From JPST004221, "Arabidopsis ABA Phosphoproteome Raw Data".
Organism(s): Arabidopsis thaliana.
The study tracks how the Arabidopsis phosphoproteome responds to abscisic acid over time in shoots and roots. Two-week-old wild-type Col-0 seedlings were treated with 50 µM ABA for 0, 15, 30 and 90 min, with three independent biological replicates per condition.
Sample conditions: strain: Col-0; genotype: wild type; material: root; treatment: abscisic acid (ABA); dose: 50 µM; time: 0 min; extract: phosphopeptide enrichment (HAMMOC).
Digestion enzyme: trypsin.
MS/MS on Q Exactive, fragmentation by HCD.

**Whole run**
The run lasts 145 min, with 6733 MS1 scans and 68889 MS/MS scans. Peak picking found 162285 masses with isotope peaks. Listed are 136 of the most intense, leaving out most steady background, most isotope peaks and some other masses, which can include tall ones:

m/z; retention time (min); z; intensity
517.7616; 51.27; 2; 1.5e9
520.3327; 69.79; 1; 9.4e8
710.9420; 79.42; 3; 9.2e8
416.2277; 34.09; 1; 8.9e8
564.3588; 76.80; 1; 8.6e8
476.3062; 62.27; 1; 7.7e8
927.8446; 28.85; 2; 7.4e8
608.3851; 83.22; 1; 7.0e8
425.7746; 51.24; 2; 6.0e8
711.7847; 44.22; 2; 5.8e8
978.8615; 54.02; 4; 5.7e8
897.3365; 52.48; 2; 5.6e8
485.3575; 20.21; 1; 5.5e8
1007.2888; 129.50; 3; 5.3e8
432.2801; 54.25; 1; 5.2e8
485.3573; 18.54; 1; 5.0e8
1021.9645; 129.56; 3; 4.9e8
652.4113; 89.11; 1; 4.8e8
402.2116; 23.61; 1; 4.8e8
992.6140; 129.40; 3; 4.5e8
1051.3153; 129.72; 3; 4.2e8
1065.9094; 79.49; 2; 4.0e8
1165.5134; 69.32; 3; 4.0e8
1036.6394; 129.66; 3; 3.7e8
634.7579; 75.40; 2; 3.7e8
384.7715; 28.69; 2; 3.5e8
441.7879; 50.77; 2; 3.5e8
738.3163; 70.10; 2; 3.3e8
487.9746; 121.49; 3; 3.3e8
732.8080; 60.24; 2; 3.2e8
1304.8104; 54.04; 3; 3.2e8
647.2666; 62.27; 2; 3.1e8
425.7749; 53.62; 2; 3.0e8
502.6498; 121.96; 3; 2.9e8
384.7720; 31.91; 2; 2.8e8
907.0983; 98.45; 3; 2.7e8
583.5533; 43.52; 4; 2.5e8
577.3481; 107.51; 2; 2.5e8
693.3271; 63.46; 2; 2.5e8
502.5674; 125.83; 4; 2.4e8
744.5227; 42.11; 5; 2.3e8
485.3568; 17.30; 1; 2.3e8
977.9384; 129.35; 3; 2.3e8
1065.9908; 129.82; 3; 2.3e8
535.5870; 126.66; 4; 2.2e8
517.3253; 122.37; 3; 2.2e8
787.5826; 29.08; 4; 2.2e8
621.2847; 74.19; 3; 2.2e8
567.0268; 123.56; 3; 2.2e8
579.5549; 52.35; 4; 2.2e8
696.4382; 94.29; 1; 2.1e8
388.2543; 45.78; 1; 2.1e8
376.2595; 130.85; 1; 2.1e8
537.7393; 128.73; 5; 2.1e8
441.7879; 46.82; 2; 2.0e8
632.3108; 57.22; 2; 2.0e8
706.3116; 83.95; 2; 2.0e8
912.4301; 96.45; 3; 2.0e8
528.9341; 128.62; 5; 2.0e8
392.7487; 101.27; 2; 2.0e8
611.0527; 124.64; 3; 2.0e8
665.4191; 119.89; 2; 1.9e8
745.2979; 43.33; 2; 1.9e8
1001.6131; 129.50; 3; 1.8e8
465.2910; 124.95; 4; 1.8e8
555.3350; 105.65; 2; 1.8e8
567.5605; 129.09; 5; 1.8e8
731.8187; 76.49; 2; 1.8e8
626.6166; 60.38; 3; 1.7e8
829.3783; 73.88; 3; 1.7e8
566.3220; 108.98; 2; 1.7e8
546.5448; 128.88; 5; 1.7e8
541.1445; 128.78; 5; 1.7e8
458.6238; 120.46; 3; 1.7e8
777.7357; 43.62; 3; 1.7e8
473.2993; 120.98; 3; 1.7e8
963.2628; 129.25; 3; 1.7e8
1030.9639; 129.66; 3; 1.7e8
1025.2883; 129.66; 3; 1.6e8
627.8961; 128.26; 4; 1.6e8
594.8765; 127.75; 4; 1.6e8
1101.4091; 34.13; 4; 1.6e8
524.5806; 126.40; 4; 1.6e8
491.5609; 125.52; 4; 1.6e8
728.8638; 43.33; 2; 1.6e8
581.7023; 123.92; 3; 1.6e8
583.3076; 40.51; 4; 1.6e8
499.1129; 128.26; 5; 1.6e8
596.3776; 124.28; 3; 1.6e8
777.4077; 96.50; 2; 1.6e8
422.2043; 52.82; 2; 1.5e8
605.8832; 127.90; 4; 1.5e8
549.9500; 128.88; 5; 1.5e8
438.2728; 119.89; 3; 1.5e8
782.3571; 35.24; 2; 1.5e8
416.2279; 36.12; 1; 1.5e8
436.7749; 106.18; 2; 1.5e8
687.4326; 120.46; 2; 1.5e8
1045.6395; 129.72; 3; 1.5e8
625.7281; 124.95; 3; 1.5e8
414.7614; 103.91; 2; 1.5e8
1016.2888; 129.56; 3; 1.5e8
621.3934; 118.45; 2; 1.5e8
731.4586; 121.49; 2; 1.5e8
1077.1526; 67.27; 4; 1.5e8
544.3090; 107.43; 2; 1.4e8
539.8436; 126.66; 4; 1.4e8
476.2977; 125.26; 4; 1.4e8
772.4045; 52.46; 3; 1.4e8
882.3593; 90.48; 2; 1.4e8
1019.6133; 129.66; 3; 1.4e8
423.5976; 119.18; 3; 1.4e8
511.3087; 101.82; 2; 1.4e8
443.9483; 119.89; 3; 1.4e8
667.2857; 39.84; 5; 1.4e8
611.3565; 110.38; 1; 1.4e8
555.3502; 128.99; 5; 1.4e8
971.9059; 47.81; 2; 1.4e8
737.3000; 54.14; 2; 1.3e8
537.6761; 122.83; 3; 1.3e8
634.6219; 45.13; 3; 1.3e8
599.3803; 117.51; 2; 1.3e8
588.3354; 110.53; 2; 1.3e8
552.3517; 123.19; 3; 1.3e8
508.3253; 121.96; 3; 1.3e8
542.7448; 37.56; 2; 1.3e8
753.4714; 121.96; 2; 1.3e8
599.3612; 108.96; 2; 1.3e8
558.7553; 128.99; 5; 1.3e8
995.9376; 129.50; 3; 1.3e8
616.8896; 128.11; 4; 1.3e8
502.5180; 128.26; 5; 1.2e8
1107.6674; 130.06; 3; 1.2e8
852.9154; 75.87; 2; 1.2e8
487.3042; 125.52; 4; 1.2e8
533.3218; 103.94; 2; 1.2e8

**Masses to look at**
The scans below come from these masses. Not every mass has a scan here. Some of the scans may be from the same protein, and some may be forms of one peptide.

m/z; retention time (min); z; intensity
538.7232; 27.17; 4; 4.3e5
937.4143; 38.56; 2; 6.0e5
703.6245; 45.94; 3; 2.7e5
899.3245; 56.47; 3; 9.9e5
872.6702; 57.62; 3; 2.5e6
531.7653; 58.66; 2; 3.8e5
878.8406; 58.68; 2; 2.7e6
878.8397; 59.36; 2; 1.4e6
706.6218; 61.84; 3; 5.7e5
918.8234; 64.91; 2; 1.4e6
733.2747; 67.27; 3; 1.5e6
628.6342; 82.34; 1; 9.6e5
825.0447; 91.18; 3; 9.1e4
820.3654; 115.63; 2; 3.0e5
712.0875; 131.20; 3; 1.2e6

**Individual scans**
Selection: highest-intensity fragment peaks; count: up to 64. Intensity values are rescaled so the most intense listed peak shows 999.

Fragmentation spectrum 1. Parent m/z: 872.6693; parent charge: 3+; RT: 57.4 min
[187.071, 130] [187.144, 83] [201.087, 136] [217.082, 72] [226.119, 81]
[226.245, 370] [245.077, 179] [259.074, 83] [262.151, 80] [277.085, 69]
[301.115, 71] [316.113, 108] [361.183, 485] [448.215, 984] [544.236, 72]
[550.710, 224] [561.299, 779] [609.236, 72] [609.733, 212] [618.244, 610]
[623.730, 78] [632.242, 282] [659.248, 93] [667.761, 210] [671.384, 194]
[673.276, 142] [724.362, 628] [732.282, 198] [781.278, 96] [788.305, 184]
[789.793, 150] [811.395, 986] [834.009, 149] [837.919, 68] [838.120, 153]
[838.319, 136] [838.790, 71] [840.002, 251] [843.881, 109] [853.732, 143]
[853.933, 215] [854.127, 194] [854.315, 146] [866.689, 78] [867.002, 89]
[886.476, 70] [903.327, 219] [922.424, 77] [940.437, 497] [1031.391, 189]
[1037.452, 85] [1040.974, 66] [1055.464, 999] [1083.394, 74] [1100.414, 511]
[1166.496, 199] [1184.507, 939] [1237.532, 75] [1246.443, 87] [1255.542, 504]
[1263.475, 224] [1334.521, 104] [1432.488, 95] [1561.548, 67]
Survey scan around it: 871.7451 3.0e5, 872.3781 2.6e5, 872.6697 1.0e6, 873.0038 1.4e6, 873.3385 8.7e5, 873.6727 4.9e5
Proposed peptide: DANKDEDDQS(ph)YAEDESYLSGER
Probability correct: 0.99
Also possible: none
From: a variant or close relative of Protein kinase domain-containing protein (AN1_LOCUS6378, A0A654EQ67)
Fragment ions: y3 at 361.183, y4 at 448.215, y5 at 561.299, y6 at 724.362, y7 at 811.395, y8 at 940.437, y9 at 1055.464, y10 at 1184.507, y11 at 1255.542, b2 at 187.071, b3 at 301.115, b5 at 544.236, b6 at 673.276, b7 at 788.305, b8 at 903.327, b9 at 1031.391, b12 at 1432.488, b14²⁺ at 838.790, y8-H2O at 922.424, y9-H2O at 1037.452, y10-H2O at 1166.496, y11-H2O at 1237.532, b10-H3PO4 at 1100.414, b10-H3PO4²⁺ at 550.710, b11-H3PO4 at 1263.475, b11-H3PO4²⁺ at 632.242, b12-H3PO4 at 1334.521, b12-H3PO4²⁺ at 667.761, b13-H3PO4²⁺ at 732.282, b14-H3PO4²⁺ at 789.793, b15-H3PO4²⁺ at 854.315, precursor-H3PO4³⁺ at 840.002, AE internal at 201.087, ES internal at 217.082, DE internal at 245.077, AED internal at 316.113

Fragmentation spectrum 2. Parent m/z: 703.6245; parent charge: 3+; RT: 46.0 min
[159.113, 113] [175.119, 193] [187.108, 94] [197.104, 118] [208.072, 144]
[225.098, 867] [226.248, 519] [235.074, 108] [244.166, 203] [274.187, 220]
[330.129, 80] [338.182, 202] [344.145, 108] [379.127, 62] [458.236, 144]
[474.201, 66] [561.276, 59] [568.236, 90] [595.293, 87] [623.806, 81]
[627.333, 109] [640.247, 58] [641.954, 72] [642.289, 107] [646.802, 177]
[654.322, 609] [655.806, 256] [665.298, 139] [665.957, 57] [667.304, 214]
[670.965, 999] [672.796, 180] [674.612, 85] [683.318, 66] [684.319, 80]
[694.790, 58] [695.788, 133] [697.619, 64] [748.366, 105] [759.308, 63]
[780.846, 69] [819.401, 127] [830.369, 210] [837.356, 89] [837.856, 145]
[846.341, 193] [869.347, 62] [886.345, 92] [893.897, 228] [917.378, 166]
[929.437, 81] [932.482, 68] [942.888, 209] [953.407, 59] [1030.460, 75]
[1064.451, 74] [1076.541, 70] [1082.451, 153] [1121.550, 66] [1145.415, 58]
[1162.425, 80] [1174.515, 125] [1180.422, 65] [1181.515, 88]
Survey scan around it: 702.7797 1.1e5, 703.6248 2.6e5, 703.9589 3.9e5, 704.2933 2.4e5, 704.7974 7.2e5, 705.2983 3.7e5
Proposed peptide: SHLDDVYVEDDQHDS(ph)VR
Probability correct: 0.99
Also possible: none
From: a variant or close relative of Protein kinase domain-containing protein (AN1_LOCUS6378, A0A654EQ67)
Fragment ions: y1 at 175.119, y2 at 274.187, y9 at 1180.422, y10²⁺ at 640.247, y14²⁺ at 886.345, y15²⁺ at 942.888, y16³⁺ at 674.612, b2 at 225.098, b3 at 338.182, b5 at 568.236, b6 at 667.304, b7 at 830.369, b8 at 929.437, y4-H3PO4 at 458.236, y5-H3PO4 at 595.293, y8-H3PO4 at 953.407, y9-H3PO4 at 1082.451, y9-H2O at 1162.425, y10-H3PO4 at 1181.515, y11-H3PO4²⁺ at 672.796, y14-H3PO4²⁺ at 837.356, y15-H3PO4²⁺ at 893.897, b15-H3PO4²⁺ at 869.347, a2 at 197.104, precursor-H3PO4³⁺ at 670.965, precursor-H2O³⁺ at 697.619, DDV internal at 330.129, LDD internal at 344.145, y14-H3PO4²⁺ M+1 at 837.856

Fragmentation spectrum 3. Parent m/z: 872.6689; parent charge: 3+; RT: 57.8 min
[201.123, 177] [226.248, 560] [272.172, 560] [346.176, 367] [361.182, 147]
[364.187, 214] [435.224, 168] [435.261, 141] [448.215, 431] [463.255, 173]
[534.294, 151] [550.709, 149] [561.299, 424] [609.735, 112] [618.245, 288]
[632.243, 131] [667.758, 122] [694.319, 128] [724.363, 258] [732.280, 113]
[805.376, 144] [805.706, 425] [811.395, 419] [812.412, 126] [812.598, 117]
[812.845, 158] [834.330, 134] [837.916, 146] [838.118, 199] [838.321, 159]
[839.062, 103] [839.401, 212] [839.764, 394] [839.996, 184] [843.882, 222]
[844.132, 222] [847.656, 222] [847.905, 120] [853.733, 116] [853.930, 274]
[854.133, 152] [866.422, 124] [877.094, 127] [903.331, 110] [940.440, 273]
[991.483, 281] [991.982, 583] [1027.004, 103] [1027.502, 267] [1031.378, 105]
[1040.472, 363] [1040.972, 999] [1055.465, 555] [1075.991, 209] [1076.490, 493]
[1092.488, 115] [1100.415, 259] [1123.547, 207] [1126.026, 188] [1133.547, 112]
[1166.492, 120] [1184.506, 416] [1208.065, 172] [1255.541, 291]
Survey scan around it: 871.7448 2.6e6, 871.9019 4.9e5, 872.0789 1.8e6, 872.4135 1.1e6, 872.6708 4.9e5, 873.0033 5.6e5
The same precursor as scan 1 and at about the same time. Recurring here: that scan's y4, y5, y6, y7, y8, y9, y10 and y11.
Proposed peptide: DANKDEDDQS(ph)YAEDESYLSGER
Probability correct: 0.98
Also possible: none
From: a variant or close relative of Protein kinase domain-containing protein (AN1_LOCUS6378, A0A654EQ67)
Fragment ions: y3 at 361.182, y4 at 448.215, y5 at 561.299, y6 at 724.363, y7 at 811.395, y8 at 940.440, y9 at 1055.465, y10 at 1184.506, y11 at 1255.541, y21³⁺ at 834.330, b8 at 903.331, y10-H2O at 1166.492, b10-H3PO4 at 1100.415, b10-H3PO4²⁺ at 550.709, b11-H3PO4²⁺ at 632.243, b12-H3PO4²⁺ at 667.758, b13-H3PO4²⁺ at 732.280, SYL-H2O internal at 346.176, SYL internal at 364.187

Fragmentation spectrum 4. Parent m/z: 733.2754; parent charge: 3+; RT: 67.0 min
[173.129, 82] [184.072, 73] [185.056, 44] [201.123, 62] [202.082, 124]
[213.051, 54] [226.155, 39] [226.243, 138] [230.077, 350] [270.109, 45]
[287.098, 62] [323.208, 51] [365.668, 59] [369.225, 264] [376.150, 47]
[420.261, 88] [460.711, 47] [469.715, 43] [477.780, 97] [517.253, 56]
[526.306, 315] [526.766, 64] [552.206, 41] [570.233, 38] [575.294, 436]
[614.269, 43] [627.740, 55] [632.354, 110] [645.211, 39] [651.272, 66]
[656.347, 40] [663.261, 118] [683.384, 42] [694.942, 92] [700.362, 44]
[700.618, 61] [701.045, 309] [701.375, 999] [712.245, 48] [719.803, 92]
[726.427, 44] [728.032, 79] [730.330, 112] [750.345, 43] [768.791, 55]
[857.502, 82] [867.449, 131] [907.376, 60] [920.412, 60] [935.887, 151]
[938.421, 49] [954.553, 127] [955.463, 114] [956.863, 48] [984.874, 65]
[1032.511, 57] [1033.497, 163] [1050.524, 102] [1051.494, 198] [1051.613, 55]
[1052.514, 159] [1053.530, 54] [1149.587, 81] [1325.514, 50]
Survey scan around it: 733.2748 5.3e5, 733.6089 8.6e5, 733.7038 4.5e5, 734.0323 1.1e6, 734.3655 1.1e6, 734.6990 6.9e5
Proposed peptide: NDGPDYIADNDSS(ph)GS(ph)FHVK
Probability correct: 0.35
Also possible: NDGPDYIADNDS(ph)SGS(ph)FHVK (0.35); NDGPDYIADNDS(ph)S(ph)GSFHVK (0.20)
From: Protein kinase domain-containing protein (AN1_LOCUS6378, A0A654EQ67)
Fragment ions (first sequence): y12²⁺ at 712.245, y13²⁺ at 768.791, y17²⁺ at 984.874, b2 at 230.077, b3 at 287.098, y6-H3PO4 at 656.347, y10-H3PO4²⁺ at 570.233, y11-H3PO4²⁺ at 627.740, y12-H3PO4 at 1325.514, y12-H3PO4²⁺ at 663.261, y13-H3PO4²⁺ at 719.803, y16-H3PO4²⁺ at 907.376, y17-H3PO4²⁺ at 935.887, b2-NH3 at 213.051, b6-NH3 at 645.211, a2 at 202.082, precursor-H3PO4³⁺ at 700.618, DGP internal at 270.109, PDY internal at 376.150

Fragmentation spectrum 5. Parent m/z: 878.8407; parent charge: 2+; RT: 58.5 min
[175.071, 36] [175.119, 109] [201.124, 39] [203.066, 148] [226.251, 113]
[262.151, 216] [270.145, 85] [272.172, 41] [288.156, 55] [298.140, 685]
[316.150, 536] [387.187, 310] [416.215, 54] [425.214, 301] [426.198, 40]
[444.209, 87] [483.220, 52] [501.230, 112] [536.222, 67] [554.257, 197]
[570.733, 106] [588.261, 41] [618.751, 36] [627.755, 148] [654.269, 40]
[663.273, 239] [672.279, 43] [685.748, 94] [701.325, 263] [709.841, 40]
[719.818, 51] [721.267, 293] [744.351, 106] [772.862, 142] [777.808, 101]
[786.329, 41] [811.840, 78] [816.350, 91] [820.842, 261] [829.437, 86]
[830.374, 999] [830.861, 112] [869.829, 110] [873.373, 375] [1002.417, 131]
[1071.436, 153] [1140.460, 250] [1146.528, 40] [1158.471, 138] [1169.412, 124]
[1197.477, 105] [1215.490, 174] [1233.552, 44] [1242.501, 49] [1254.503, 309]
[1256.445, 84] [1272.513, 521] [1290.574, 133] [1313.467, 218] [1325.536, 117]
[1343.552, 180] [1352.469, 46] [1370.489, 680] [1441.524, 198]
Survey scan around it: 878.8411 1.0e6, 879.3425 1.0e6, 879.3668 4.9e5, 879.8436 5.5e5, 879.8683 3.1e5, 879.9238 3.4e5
Proposed peptide: DSLAGGSS(ph)EGDFEYSR
Probability correct: 0.99
Also possible: none
From: Protein kinase domain-containing protein (AN1_LOCUS6378, A0A654EQ67)
Fragment ions: y1 at 175.119, y2 at 262.151, y3 at 425.214, y4 at 554.257, y5 at 701.325, y6 at 816.350, y7 at 873.373, y8 at 1002.417, y9 at 1169.412, y10 at 1256.445, y11 at 1313.467, y12 at 1370.489, y12²⁺ at 685.748, y13 at 1441.524, y13²⁺ at 721.267, y14²⁺ at 777.808, b2 at 203.066, b3 at 316.150, b4 at 387.187, b5 at 444.209, b6 at 501.230, b7 at 588.261, y9-H3PO4 at 1071.436, y9-H3PO4²⁺ at 536.222, y10-H3PO4 at 1158.471, y11-H3PO4 at 1215.490, y12-H3PO4 at 1272.513, y12-H2O at 1352.469, y13-H3PO4 at 1343.552, y13-H3PO4²⁺ at 672.279, b3-H2O at 298.140, b5-H2O at 426.198, b6-H2O at 483.220, b9-H3PO4 at 786.329, a2 at 175.071, a3 at 288.156, a5 at 416.215, precursor-H2O²⁺ at 869.829, SL internal at 201.124

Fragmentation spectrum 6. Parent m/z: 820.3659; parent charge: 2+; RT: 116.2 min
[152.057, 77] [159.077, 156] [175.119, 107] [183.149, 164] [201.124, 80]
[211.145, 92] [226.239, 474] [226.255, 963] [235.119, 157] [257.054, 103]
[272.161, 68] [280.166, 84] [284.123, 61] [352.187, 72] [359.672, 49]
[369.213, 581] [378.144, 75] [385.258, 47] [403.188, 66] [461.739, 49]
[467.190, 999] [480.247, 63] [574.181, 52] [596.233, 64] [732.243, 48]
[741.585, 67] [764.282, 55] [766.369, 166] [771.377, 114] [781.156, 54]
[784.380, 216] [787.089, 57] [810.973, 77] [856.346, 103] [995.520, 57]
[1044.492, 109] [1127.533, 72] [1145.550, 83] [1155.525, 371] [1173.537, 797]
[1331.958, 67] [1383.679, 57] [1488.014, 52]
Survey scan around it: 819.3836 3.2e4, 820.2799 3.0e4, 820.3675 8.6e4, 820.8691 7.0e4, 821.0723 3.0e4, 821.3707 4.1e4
Proposed peptide: HPWLSYPYEPIS(ph)A
Probability correct: 0.99
Also possible: none
From: Protein kinase domain-containing protein (AN1_LOCUS6378, A0A654EQ67)
Fragment ions: y2 at 257.054, y4 at 467.190, y5 at 596.233, y7 at 856.346, b2 at 235.119, b6 at 784.380, b8 at 1044.492, b9 at 1173.537, b11 at 1383.679, y2-H3PO4 at 159.077, y3-H3PO4 at 272.161, y4-H3PO4 at 369.213, b3-H2O at 403.188, b6-H2O at 766.369, b9-H2O at 1155.525, precursor-H3PO4²⁺ at 771.377, PI-CO internal at 183.149, LS internal at 201.124, PI internal at 211.145, PIS(ph) internal at 378.144

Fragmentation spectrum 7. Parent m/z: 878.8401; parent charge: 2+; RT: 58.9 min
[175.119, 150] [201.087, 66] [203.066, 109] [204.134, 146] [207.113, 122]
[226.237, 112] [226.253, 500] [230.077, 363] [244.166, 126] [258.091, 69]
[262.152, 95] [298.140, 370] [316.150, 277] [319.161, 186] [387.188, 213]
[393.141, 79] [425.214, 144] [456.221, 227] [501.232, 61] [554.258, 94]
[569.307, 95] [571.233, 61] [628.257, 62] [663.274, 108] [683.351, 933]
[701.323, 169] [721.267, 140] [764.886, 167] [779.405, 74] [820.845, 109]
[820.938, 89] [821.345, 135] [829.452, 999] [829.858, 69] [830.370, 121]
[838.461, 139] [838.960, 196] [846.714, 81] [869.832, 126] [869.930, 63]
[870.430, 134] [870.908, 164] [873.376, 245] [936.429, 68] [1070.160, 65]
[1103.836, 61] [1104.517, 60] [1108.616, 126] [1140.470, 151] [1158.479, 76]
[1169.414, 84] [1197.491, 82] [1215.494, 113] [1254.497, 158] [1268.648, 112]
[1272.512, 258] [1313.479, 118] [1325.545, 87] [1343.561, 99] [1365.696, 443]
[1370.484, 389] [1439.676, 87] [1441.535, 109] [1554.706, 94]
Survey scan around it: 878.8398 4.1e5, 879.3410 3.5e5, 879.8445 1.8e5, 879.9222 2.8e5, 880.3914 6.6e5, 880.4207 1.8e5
Same precursor as scan 5 and at about the same time. Recurring here: that scan's y4, y5, y7, y9, y11, y12, y13 and y13²⁺.
Proposed peptide: DSLAGGSS(ph)EGDFEYSR
Probability correct: 0.95
Also possible: none
From: Protein kinase domain-containing protein (AN1_LOCUS6378, A0A654EQ67)
Fragment ions: y1 at 175.119, y2 at 262.152, y3 at 425.214, y4 at 554.258, y5 at 701.323, y7 at 873.376, y9 at 1169.414, y11 at 1313.479, y12 at 1370.484, y13 at 1441.535, y13²⁺ at 721.267, b2 at 203.066, b3 at 316.150, b4 at 387.188, b6 at 501.232, y10-H3PO4 at 1158.479, y11-H3PO4 at 1215.494, y12-H3PO4 at 1272.512, y13-H3PO4 at 1343.561, b3-H2O at 298.140, precursor-H3PO4²⁺ at 829.858, precursor-H2O²⁺ at 869.832

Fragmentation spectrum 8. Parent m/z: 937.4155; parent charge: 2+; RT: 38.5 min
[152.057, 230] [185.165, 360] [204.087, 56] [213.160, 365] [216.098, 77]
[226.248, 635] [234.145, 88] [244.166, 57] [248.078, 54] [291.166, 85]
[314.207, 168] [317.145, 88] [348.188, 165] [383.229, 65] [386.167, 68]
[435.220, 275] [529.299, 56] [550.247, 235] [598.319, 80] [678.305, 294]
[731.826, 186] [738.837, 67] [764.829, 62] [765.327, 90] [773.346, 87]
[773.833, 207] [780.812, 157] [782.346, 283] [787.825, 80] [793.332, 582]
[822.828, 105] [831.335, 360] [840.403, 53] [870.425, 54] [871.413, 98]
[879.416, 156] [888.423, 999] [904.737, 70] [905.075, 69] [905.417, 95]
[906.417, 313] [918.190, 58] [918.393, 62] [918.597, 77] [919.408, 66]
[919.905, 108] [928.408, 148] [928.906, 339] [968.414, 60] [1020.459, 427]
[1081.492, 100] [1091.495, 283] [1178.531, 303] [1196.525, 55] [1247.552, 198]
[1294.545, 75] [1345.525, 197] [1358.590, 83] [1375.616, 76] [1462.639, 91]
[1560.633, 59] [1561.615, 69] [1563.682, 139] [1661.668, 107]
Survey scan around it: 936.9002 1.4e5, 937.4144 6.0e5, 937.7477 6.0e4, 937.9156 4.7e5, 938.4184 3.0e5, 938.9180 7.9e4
Proposed peptide: LVTSQS(ph)SANLDQDSGGSK
Probability correct: 0.98
Also possible: none
From: RING-type E3 ubiquitin transferase (At3g61410, A0A1I9LQ28)
Fragment ions: y2 at 234.145, y3 at 291.166, y4 at 348.188, y5 at 435.220, y6 at 550.247, y7 at 678.305, y8 at 793.332, y9 at 906.417, y10 at 1020.459, y11 at 1091.495, y12 at 1178.531, y13 at 1345.525, y15²⁺ at 780.812, y16 at 1661.668, y16²⁺ at 831.335, b2 at 213.160, b3 at 314.207, b5 at 529.299, b9 at 968.414, b10 at 1081.492, b11 at 1196.525, y13-H3PO4 at 1247.552, y14-H3PO4 at 1375.616, y15-H3PO4 at 1462.639, y15-H3PO4²⁺ at 731.826, y16-H3PO4 at 1563.682, y16-H3PO4²⁺ at 782.346, y16-NH3²⁺ at 822.828, b4-H2O at 383.229, b6-H3PO4 at 598.319, b9-H3PO4 at 870.425, a2 at 185.165, precursor-H3PO4²⁺ at 888.423, precursor-H2O²⁺ at 928.408, precursor-NH3²⁺ at 928.906, SQ internal at 216.098, TSQ internal at 317.145

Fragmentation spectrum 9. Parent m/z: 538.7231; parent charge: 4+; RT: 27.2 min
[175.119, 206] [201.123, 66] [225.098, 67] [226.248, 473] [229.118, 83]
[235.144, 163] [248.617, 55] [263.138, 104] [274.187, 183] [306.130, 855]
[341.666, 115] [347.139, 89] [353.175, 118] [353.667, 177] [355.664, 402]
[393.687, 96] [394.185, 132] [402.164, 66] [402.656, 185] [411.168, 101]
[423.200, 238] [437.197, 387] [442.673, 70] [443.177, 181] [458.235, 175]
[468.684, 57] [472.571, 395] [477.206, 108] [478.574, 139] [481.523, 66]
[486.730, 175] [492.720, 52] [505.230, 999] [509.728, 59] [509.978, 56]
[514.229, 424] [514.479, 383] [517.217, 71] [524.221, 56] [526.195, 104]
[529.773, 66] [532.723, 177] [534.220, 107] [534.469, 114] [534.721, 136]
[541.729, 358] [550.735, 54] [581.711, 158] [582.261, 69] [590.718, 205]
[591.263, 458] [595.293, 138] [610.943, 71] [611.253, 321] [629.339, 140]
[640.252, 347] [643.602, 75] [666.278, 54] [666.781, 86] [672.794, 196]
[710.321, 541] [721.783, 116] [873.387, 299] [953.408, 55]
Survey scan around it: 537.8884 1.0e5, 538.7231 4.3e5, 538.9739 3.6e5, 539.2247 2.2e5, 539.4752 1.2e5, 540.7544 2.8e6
Proposed peptide: SHRDDVYVEDDQHDS(ph)VR
Probability correct: 0.99
Also possible: none
From: Protein kinase domain-containing protein (AN1_LOCUS6378, A0A654EQ67)
Fragment ions: y1 at 175.119, y2 at 274.187, y5²⁺ at 347.139, y6²⁺ at 411.168, y7²⁺ at 468.684, y8²⁺ at 526.195, y9²⁺ at 590.718, y10²⁺ at 640.252, y11²⁺ at 721.783, y11³⁺ at 481.523, b2 at 225.098, b4²⁺ at 248.617, b5 at 611.253, b5²⁺ at 306.130, b6 at 710.321, b6²⁺ at 355.664, b7 at 873.387, b7²⁺ at 437.197, b8²⁺ at 486.730, b11²⁺ at 666.278, y4-H3PO4 at 458.235, y5-H3PO4 at 595.293, y6-H2O²⁺ at 402.164, y6-NH3²⁺ at 402.656, y8-H3PO4 at 953.408, y8-H3PO4²⁺ at 477.206, y9-H3PO4²⁺ at 541.729, y9-H2O²⁺ at 581.711, y10-H3PO4²⁺ at 591.263, y11-H3PO4²⁺ at 672.794, precursor-H3PO4⁴⁺ at 514.229, precursor-H2O⁴⁺ at 534.220, precursor-NH3⁴⁺ at 534.469, VE-CO internal at 201.123, VE internal at 229.118, VY-CO internal at 235.144, VY internal at 263.138, HRDD internal at 524.221, precursor-H3PO4⁴⁺ M+1 at 514.479, precursor-NH3⁴⁺ M+1 at 534.721, b11²⁺ M+1 at 666.781

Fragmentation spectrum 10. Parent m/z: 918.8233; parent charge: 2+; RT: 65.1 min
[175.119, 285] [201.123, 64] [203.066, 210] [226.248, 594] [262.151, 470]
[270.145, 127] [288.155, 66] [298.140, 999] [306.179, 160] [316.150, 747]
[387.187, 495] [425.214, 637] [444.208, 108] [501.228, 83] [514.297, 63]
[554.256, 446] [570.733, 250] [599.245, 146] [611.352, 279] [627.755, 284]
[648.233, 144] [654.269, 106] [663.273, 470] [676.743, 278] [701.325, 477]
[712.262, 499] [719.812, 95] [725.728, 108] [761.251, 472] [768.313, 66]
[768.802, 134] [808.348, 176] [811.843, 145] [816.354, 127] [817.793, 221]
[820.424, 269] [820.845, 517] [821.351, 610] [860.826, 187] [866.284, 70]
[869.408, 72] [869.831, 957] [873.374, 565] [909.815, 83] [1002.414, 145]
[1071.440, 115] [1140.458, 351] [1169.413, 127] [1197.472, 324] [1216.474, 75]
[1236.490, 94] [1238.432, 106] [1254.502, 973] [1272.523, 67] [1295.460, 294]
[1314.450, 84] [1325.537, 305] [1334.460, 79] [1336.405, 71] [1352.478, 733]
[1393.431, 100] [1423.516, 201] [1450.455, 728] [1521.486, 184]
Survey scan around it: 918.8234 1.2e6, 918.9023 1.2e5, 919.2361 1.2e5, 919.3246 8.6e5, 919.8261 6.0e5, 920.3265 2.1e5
Against scan 5, this peptide measures about 79.97 Da heavier. The peaks in common include that scan's y2, y3, y4, y5, y6, y7, y8 and y9. Shifted by that mass, divided by the ion's charge: that scan's y10 to 1336.405, y11 to 1393.431, y12 to 1450.455, y12²⁺ to 725.728, y13 to 1521.486.
Proposed peptide: DSLAGGS(ph)S(ph)EGDFEYSR
Probability correct: 0.99
Also possible: none
From: Protein kinase domain-containing protein (AN1_LOCUS6378, A0A654EQ67)
Fragment ions: y1 at 175.119, y2 at 262.151, y3 at 425.214, y4 at 554.256, y5 at 701.325, y6 at 816.354, y7 at 873.374, y8 at 1002.414, y9 at 1169.413, y10 at 1336.405, y11 at 1393.431, y12 at 1450.455, y12²⁺ at 725.728, y13 at 1521.486, y13²⁺ at 761.251, y14²⁺ at 817.793, b2 at 203.066, b3 at 316.150, b4 at 387.187, b5 at 444.208, b6 at 501.228, y9-H3PO4 at 1071.440, y10-H3PO4 at 1238.432, y11-H3PO4 at 1295.460, y11-H3PO4²⁺ at 648.233, y12-H3PO4 at 1352.478, y12-H3PO4²⁺ at 676.743, y13-H3PO4 at 1423.516, y13-H3PO4²⁺ at 712.262, y14-H3PO4²⁺ at 768.802, b3-H2O at 298.140, b9-H3PO4 at 866.284, b13-H3PO4 at 1314.450, a3 at 288.155, precursor-H3PO4²⁺ at 869.831, precursor-H2O²⁺ at 909.815, SL internal at 201.123

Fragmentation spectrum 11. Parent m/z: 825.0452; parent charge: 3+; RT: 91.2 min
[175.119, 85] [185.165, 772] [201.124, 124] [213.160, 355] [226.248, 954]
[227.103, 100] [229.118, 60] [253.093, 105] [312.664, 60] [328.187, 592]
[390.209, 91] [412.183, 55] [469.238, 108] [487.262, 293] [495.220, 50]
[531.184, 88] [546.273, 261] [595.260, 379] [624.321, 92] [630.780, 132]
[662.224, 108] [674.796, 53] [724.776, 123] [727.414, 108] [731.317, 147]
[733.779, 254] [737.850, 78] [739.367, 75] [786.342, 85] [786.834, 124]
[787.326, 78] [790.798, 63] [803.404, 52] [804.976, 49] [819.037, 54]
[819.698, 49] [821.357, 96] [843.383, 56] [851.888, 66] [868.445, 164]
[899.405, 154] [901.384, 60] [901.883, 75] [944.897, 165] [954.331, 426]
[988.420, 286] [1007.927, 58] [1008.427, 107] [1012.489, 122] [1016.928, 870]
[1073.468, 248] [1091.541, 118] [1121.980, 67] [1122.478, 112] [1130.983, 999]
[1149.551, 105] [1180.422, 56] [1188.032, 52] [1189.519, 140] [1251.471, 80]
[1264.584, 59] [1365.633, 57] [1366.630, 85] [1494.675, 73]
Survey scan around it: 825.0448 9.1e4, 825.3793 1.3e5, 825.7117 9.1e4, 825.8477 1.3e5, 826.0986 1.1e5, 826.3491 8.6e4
Proposed peptide: VIDLGSSC(cam)FETDHLC(cam)SYVQSR
Probability correct: 0.99
Also possible: none
From: Protein kinase domain-containing protein (AN1_LOCUS6378, A0A654EQ67)
Fragment ions: y1 at 175.119, y3 at 390.209, y6 at 739.367, y7 at 899.405, y8 at 1012.489, y9 at 1149.551, y10 at 1264.584, y11 at 1365.633, y12 at 1494.675, y14²⁺ at 901.384, y15²⁺ at 944.897, y16²⁺ at 988.420, y17²⁺ at 1016.928, y18²⁺ at 1073.468, y19²⁺ at 1130.983, b2 at 213.160, b3 at 328.187, b13²⁺ at 731.317, y11-NH3²⁺ at 674.796, y17-H2O²⁺ at 1007.927, y17-NH3²⁺ at 1008.427, y19-H2O²⁺ at 1121.980, y19-NH3²⁺ at 1122.478, a2 at 185.165, precursor-H2O³⁺ at 819.037, ID-CO internal at 201.124, ID internal at 229.118, DH internal at 253.093, y14²⁺ M+1 at 901.883, y11 M+1 at 1366.630

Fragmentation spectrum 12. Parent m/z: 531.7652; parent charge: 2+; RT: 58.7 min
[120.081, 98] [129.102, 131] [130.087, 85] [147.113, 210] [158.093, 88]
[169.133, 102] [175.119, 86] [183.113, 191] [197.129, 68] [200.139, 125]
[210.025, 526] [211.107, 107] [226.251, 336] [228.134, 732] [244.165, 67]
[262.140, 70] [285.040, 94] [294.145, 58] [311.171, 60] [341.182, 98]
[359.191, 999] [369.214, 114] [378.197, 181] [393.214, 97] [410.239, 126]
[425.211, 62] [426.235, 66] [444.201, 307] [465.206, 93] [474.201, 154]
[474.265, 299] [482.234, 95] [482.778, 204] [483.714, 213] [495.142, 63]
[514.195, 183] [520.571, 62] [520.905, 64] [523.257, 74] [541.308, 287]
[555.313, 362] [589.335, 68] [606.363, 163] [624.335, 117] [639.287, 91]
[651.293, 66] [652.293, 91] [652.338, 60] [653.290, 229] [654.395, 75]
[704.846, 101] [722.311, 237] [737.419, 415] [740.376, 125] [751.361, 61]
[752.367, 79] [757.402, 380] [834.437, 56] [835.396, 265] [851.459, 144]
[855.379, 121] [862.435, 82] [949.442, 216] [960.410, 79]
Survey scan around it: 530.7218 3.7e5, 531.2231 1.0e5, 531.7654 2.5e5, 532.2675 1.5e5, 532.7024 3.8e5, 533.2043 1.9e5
Proposed peptide: LNLS(ph)PVPDK
Probability correct: 0.99
Also possible: none
From: DNA ligase-like protein (At1g75150, A0A1P8ANP5)
Fragment ions: y1 at 147.113, y2 at 262.140, y3 at 359.191, y5 at 555.313, y6 at 722.311, y7 at 835.396, y8 at 949.442, b2 at 228.134, y1-H2O at 129.102, y1-NH3 at 130.087, y3-H2O at 341.182, y6-H3PO4 at 624.335, y7-H3PO4 at 737.419, y7-H3PO4²⁺ at 369.214, y8-H3PO4 at 851.459, y8-H3PO4²⁺ at 426.235, b2-NH3 at 211.107, b4-H3PO4 at 410.239, b6-H3PO4 at 606.363, a2 at 200.139, precursor-H3PO4²⁺ at 482.778, precursor-NH3²⁺ at 523.257, PV-CO internal at 169.133, PV internal at 197.129

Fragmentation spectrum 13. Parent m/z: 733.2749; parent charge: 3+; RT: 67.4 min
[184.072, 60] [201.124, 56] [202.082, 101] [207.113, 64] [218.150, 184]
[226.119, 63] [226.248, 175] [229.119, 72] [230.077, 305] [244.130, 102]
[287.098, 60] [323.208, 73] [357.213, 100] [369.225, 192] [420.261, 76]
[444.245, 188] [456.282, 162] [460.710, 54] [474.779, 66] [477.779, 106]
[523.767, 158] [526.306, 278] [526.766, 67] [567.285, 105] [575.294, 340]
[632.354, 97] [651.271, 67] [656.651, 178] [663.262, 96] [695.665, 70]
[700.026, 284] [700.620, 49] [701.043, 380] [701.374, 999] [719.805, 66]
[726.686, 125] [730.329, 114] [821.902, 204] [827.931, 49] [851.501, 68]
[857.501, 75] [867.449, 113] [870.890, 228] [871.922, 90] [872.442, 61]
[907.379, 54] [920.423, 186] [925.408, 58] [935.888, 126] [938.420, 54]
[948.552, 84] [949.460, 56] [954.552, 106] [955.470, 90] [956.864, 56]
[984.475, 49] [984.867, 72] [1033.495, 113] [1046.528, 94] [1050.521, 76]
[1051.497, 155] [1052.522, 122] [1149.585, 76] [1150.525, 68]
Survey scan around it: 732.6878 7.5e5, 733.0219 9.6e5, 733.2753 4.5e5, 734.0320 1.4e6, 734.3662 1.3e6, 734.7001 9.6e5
Proposed peptide: NDGPDYIADNDSS(ph)GS(ph)FHVK
Probability correct: 0.20
Also possible: NDGPDYIADNDS(ph)SGS(ph)FHVK (0.20); NDGPDYIADNDS(ph)S(ph)GSFHVK (0.15)
From: Protein kinase domain-containing protein (AN1_LOCUS6378, A0A654EQ67), if the peptide is right
Fragment ions (first sequence): y17²⁺ at 984.867, b2 at 230.077, b3 at 287.098, y12-H3PO4²⁺ at 663.262, y13-H3PO4²⁺ at 719.805, y16-H3PO4²⁺ at 907.379, y17-H3PO4²⁺ at 935.888, a2 at 202.082, precursor-H3PO4³⁺ at 700.620

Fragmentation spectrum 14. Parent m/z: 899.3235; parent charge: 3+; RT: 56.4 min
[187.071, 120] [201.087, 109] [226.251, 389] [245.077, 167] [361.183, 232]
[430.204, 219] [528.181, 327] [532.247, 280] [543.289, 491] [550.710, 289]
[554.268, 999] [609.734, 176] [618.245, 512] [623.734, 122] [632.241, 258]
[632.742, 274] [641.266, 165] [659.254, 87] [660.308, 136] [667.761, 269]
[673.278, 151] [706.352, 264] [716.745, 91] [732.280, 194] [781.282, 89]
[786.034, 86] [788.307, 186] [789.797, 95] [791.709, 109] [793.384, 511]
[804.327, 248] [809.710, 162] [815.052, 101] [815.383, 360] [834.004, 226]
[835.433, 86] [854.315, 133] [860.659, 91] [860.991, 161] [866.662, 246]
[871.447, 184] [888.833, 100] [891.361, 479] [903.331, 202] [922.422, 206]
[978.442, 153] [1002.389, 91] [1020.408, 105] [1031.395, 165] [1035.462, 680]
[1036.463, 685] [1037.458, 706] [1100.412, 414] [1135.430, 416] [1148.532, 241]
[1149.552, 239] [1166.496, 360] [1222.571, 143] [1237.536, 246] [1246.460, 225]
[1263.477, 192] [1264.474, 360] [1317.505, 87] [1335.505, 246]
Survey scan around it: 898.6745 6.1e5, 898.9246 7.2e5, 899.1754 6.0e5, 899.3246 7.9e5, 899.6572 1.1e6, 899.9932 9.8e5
Compared with scan 1, this peptide measures about 79.96 Da heavier. Recurring here: that scan's b2, b6, b7, b8, b9 and y3. Shifted by that mass: scan 1's y4 to 528.181, y5 to 641.266, y6 to 804.327, y7 to 891.361, y8 to 1020.408.
Proposed peptide: DANKDEDDQS(ph)YAEDESYLS(ph)GER
Probability correct: 0.99
Also possible: none
From: a variant or close relative of Protein kinase domain-containing protein (AN1_LOCUS6378, A0A654EQ67)
Fragment ions: y3 at 361.183, y4 at 528.181, y5 at 641.266, y6 at 804.327, y7 at 891.361, y8 at 1020.408, y9 at 1135.430, y10 at 1264.474, y10²⁺ at 632.742, y11 at 1335.505, b2 at 187.071, b6 at 673.278, b7 at 788.307, b8 at 903.331, b9 at 1031.395, b12²⁺ at 716.745, y4-H3PO4 at 430.204, y5-H3PO4 at 543.289, y6-H3PO4 at 706.352, y7-H3PO4 at 793.384, y8-H3PO4 at 922.422, y8-H2O at 1002.389, y9-H3PO4 at 1037.458, y10-H3PO4 at 1166.496, y10-H2O at 1246.460, y10-H2O²⁺ at 623.734, y11-H3PO4 at 1237.536, y11-H2O at 1317.505, y11-H2O²⁺ at 659.254, b10-H3PO4 at 1100.412, b10-H3PO4²⁺ at 550.710, b11-H3PO4 at 1263.477, b11-H3PO4²⁺ at 632.241, b12-H3PO4²⁺ at 667.761, b13-H3PO4²⁺ at 732.280, b14-H3PO4²⁺ at 789.797, b15-H3PO4²⁺ at 854.315, precursor-H3PO4³⁺ at 866.662, AE internal at 201.087, DE internal at 245.077

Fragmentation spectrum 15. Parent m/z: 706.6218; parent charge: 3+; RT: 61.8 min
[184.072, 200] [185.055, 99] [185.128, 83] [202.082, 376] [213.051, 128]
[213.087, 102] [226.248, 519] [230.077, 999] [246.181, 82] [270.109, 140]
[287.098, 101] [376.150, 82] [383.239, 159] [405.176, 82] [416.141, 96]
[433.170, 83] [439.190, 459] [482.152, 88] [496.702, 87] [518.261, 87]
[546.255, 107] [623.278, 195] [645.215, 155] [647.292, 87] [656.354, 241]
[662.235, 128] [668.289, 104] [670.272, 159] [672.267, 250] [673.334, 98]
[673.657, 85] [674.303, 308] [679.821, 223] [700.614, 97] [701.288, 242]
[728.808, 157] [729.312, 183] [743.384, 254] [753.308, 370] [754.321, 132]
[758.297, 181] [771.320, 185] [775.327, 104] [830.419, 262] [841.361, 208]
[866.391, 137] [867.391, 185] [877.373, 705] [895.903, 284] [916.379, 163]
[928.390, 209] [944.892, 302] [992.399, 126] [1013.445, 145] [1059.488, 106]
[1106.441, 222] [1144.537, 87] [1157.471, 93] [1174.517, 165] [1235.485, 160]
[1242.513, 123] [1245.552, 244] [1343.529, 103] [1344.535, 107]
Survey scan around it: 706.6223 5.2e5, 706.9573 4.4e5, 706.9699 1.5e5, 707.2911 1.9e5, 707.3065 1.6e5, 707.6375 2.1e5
Proposed peptide: NDGPDYIADNDSSGS(ph)FHVK
Probability correct: 0.95
Also possible: none
From: Protein kinase domain-containing protein (AN1_LOCUS6378, A0A654EQ67)
Fragment ions: y2 at 246.181, y3 at 383.239, y6 at 754.321, y7 at 841.361, y8 at 928.390, y10 at 1157.471, y12 at 1343.529, y12²⁺ at 672.267, y13²⁺ at 728.808, y16²⁺ at 916.379, y17²⁺ at 944.892, b2 at 230.077, b3 at 287.098, b6 at 662.235, b7 at 775.327, y6-H3PO4 at 656.354, y7-H3PO4 at 743.384, y8-H3PO4 at 830.419, y10-H3PO4 at 1059.488, y11-H3PO4 at 1174.517, y12-H3PO4 at 1245.552, y12-H3PO4²⁺ at 623.278, y13-H3PO4²⁺ at 679.821, y16-H3PO4²⁺ at 867.391, y17-H3PO4²⁺ at 895.903, b2-NH3 at 213.051, b5-NH3 at 482.152, b6-NH3 at 645.215, b7-NH3 at 758.297, a2 at 202.082, precursor-H2O³⁺ at 700.614, IA internal at 185.128, PD internal at 213.087, DGP internal at 270.109, PDY internal at 376.150, ADND internal at 416.141, GPDY internal at 433.170, y13²⁺ M+1 at 729.312, y12 M+1 at 1344.535

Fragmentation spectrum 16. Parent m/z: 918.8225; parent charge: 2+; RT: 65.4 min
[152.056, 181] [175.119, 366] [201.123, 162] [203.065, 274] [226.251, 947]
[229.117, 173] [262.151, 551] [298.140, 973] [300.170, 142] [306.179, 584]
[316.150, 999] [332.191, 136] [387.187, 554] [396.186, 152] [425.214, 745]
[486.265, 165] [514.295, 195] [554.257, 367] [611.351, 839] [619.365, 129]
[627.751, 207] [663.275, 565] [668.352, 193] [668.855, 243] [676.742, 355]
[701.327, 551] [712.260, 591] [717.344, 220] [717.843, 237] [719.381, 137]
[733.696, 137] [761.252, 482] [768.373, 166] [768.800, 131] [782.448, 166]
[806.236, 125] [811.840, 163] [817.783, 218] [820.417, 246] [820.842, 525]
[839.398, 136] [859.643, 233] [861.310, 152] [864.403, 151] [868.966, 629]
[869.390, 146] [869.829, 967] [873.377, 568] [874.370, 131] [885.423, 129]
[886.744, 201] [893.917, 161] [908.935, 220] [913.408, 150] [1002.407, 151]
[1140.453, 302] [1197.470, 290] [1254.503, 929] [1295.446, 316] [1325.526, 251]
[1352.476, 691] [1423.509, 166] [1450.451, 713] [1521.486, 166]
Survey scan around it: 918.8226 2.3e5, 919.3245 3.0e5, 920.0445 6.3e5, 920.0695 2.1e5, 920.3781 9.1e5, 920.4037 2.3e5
The same precursor as scan 10 and at about the same time. The peaks in common include scan 10's y4, y5, y7, y8, y12, y13, y13²⁺ and y14²⁺.
Proposed peptide: DSLAGGS(ph)S(ph)EGDFEYSR
Probability correct: 0.99
Also possible: none
From: Protein kinase domain-containing protein (AN1_LOCUS6378, A0A654EQ67)
Fragment ions: y1 at 175.119, y2 at 262.151, y3 at 425.214, y4 at 554.257, y5 at 701.327, y7 at 873.377, y8 at 1002.407, y12 at 1450.451, y13 at 1521.486, y13²⁺ at 761.252, y14²⁺ at 817.783, y15²⁺ at 861.310, b2 at 203.065, b3 at 316.150, b4 at 387.187, y11-H3PO4 at 1295.446, y12-H3PO4 at 1352.476, y12-H3PO4²⁺ at 676.742, y13-H3PO4 at 1423.509, y13-H3PO4²⁺ at 712.260, y14-H3PO4²⁺ at 768.800, b3-H2O at 298.140, precursor-H3PO4²⁺ at 869.829, SL internal at 201.123

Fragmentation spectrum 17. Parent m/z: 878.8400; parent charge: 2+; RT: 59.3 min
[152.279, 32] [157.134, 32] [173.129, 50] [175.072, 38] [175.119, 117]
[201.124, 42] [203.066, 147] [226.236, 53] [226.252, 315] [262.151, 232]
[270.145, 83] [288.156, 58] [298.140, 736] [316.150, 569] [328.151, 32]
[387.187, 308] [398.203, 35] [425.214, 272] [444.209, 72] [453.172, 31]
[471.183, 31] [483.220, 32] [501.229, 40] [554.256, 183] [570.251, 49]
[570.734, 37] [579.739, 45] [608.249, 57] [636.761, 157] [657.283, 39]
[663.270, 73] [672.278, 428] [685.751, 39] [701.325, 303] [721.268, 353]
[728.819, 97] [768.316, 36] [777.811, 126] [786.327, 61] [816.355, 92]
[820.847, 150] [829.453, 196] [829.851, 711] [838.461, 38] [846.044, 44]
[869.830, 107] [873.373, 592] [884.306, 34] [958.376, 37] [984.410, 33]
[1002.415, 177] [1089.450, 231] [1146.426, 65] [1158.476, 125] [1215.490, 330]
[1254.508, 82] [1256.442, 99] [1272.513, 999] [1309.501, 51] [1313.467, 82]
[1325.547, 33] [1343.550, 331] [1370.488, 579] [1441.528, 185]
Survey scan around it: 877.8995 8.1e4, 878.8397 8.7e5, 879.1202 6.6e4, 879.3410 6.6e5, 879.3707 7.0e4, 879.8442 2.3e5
The same precursor as scan 7 and at about the same time. A modification may sit on another residue here, which would move the fragments between the two sites. The peaks in common include scan 7's y3, y4, y5, y7, y11, y12, y13 and y13²⁺.
Proposed peptide: DSLAGGS(ph)SEGDFEYSR
Probability correct: 0.99
Also possible: none
From: Protein kinase domain-containing protein (AN1_LOCUS6378, A0A654EQ67)
Fragment ions: y1 at 175.119, y2 at 262.151, y3 at 425.214, y4 at 554.256, y5 at 701.325, y6 at 816.355, y7 at 873.373, y8 at 1002.415, y9 at 1089.450, y10 at 1256.442, y11 at 1313.467, y12 at 1370.488, y12²⁺ at 685.751, y13 at 1441.528, y13²⁺ at 721.268, y14²⁺ at 777.811, b2 at 203.066, b3 at 316.150, b4 at 387.187, b5 at 444.209, b6 at 501.229, b9 at 884.306, y8-H2O at 984.410, y10-H3PO4 at 1158.476, y10-H3PO4²⁺ at 579.739, y11-H3PO4 at 1215.490, y11-H3PO4²⁺ at 608.249, y12-H3PO4 at 1272.513, y12-H3PO4²⁺ at 636.761, y13-H3PO4 at 1343.550, y13-H3PO4²⁺ at 672.278, y14-H3PO4²⁺ at 728.819, b3-H2O at 298.140, b6-H2O at 483.220, b7-H3PO4 at 570.251, b8-H3PO4 at 657.283, b9-H3PO4 at 786.327, b11-H3PO4 at 958.376, a2 at 175.072, a3 at 288.156, precursor-H3PO4²⁺ at 829.851, precursor-H2O²⁺ at 869.830, SL-CO internal at 173.129, SL internal at 201.124

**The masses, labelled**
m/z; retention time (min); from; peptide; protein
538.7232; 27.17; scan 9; SHRDDVYVEDDQHDS(ph)VR; Protein kinase domain-containing protein (A0A654EQ67)
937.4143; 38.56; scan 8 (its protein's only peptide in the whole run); LVTSQS(ph)SANLDQDSGGSK; RING-type E3 ubiquitin transferase (A0A1I9LQ28) (rests on one peptide)
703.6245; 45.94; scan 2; SHLDDVYVEDDQHDS(ph)VR; a variant or close relative of Protein kinase domain-containing protein (A0A654EQ67)
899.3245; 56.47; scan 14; DANKDEDDQS(ph)YAEDESYLS(ph)GER; a variant or close relative of Protein kinase domain-containing protein (A0A654EQ67)
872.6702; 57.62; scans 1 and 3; DANKDEDDQS(ph)YAEDESYLSGER; a variant or close relative of Protein kinase domain-containing protein (A0A654EQ67)
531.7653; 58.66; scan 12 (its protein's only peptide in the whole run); LNLS(ph)PVPDK; DNA ligase-like protein (A0A1P8ANP5) (rests on one peptide)
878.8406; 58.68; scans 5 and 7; DSLAGGSS(ph)EGDFEYSR; Protein kinase domain-containing protein (A0A654EQ67)
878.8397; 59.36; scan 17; DSLAGGS(ph)SEGDFEYSR; Protein kinase domain-containing protein (A0A654EQ67)
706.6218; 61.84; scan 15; NDGPDYIADNDSSGS(ph)FHVK; Protein kinase domain-containing protein (A0A654EQ67)
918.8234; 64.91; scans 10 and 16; DSLAGGS(ph)S(ph)EGDFEYSR; Protein kinase domain-containing protein (A0A654EQ67)
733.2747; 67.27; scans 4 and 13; NDGPDYIADNDSS(ph)GS(ph)FHVK (site uncertain); Protein kinase domain-containing protein (A0A654EQ67)
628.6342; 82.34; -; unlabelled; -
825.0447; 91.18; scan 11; VIDLGSSC(cam)FETDHLC(cam)SYVQSR; Protein kinase domain-containing protein (A0A654EQ67)
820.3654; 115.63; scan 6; HPWLSYPYEPIS(ph)A; Protein kinase domain-containing protein (A0A654EQ67)
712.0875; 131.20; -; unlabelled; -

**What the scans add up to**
- Scans 1, 2, 3, 4, 5, 6, 7, 9, 10, 11, 14, 15, 16 and 17: 7 peptides of Protein kinase domain-containing protein (AN1_LOCUS6378, A0A654EQ67) or of its close relatives. Scan 13 may belong here too.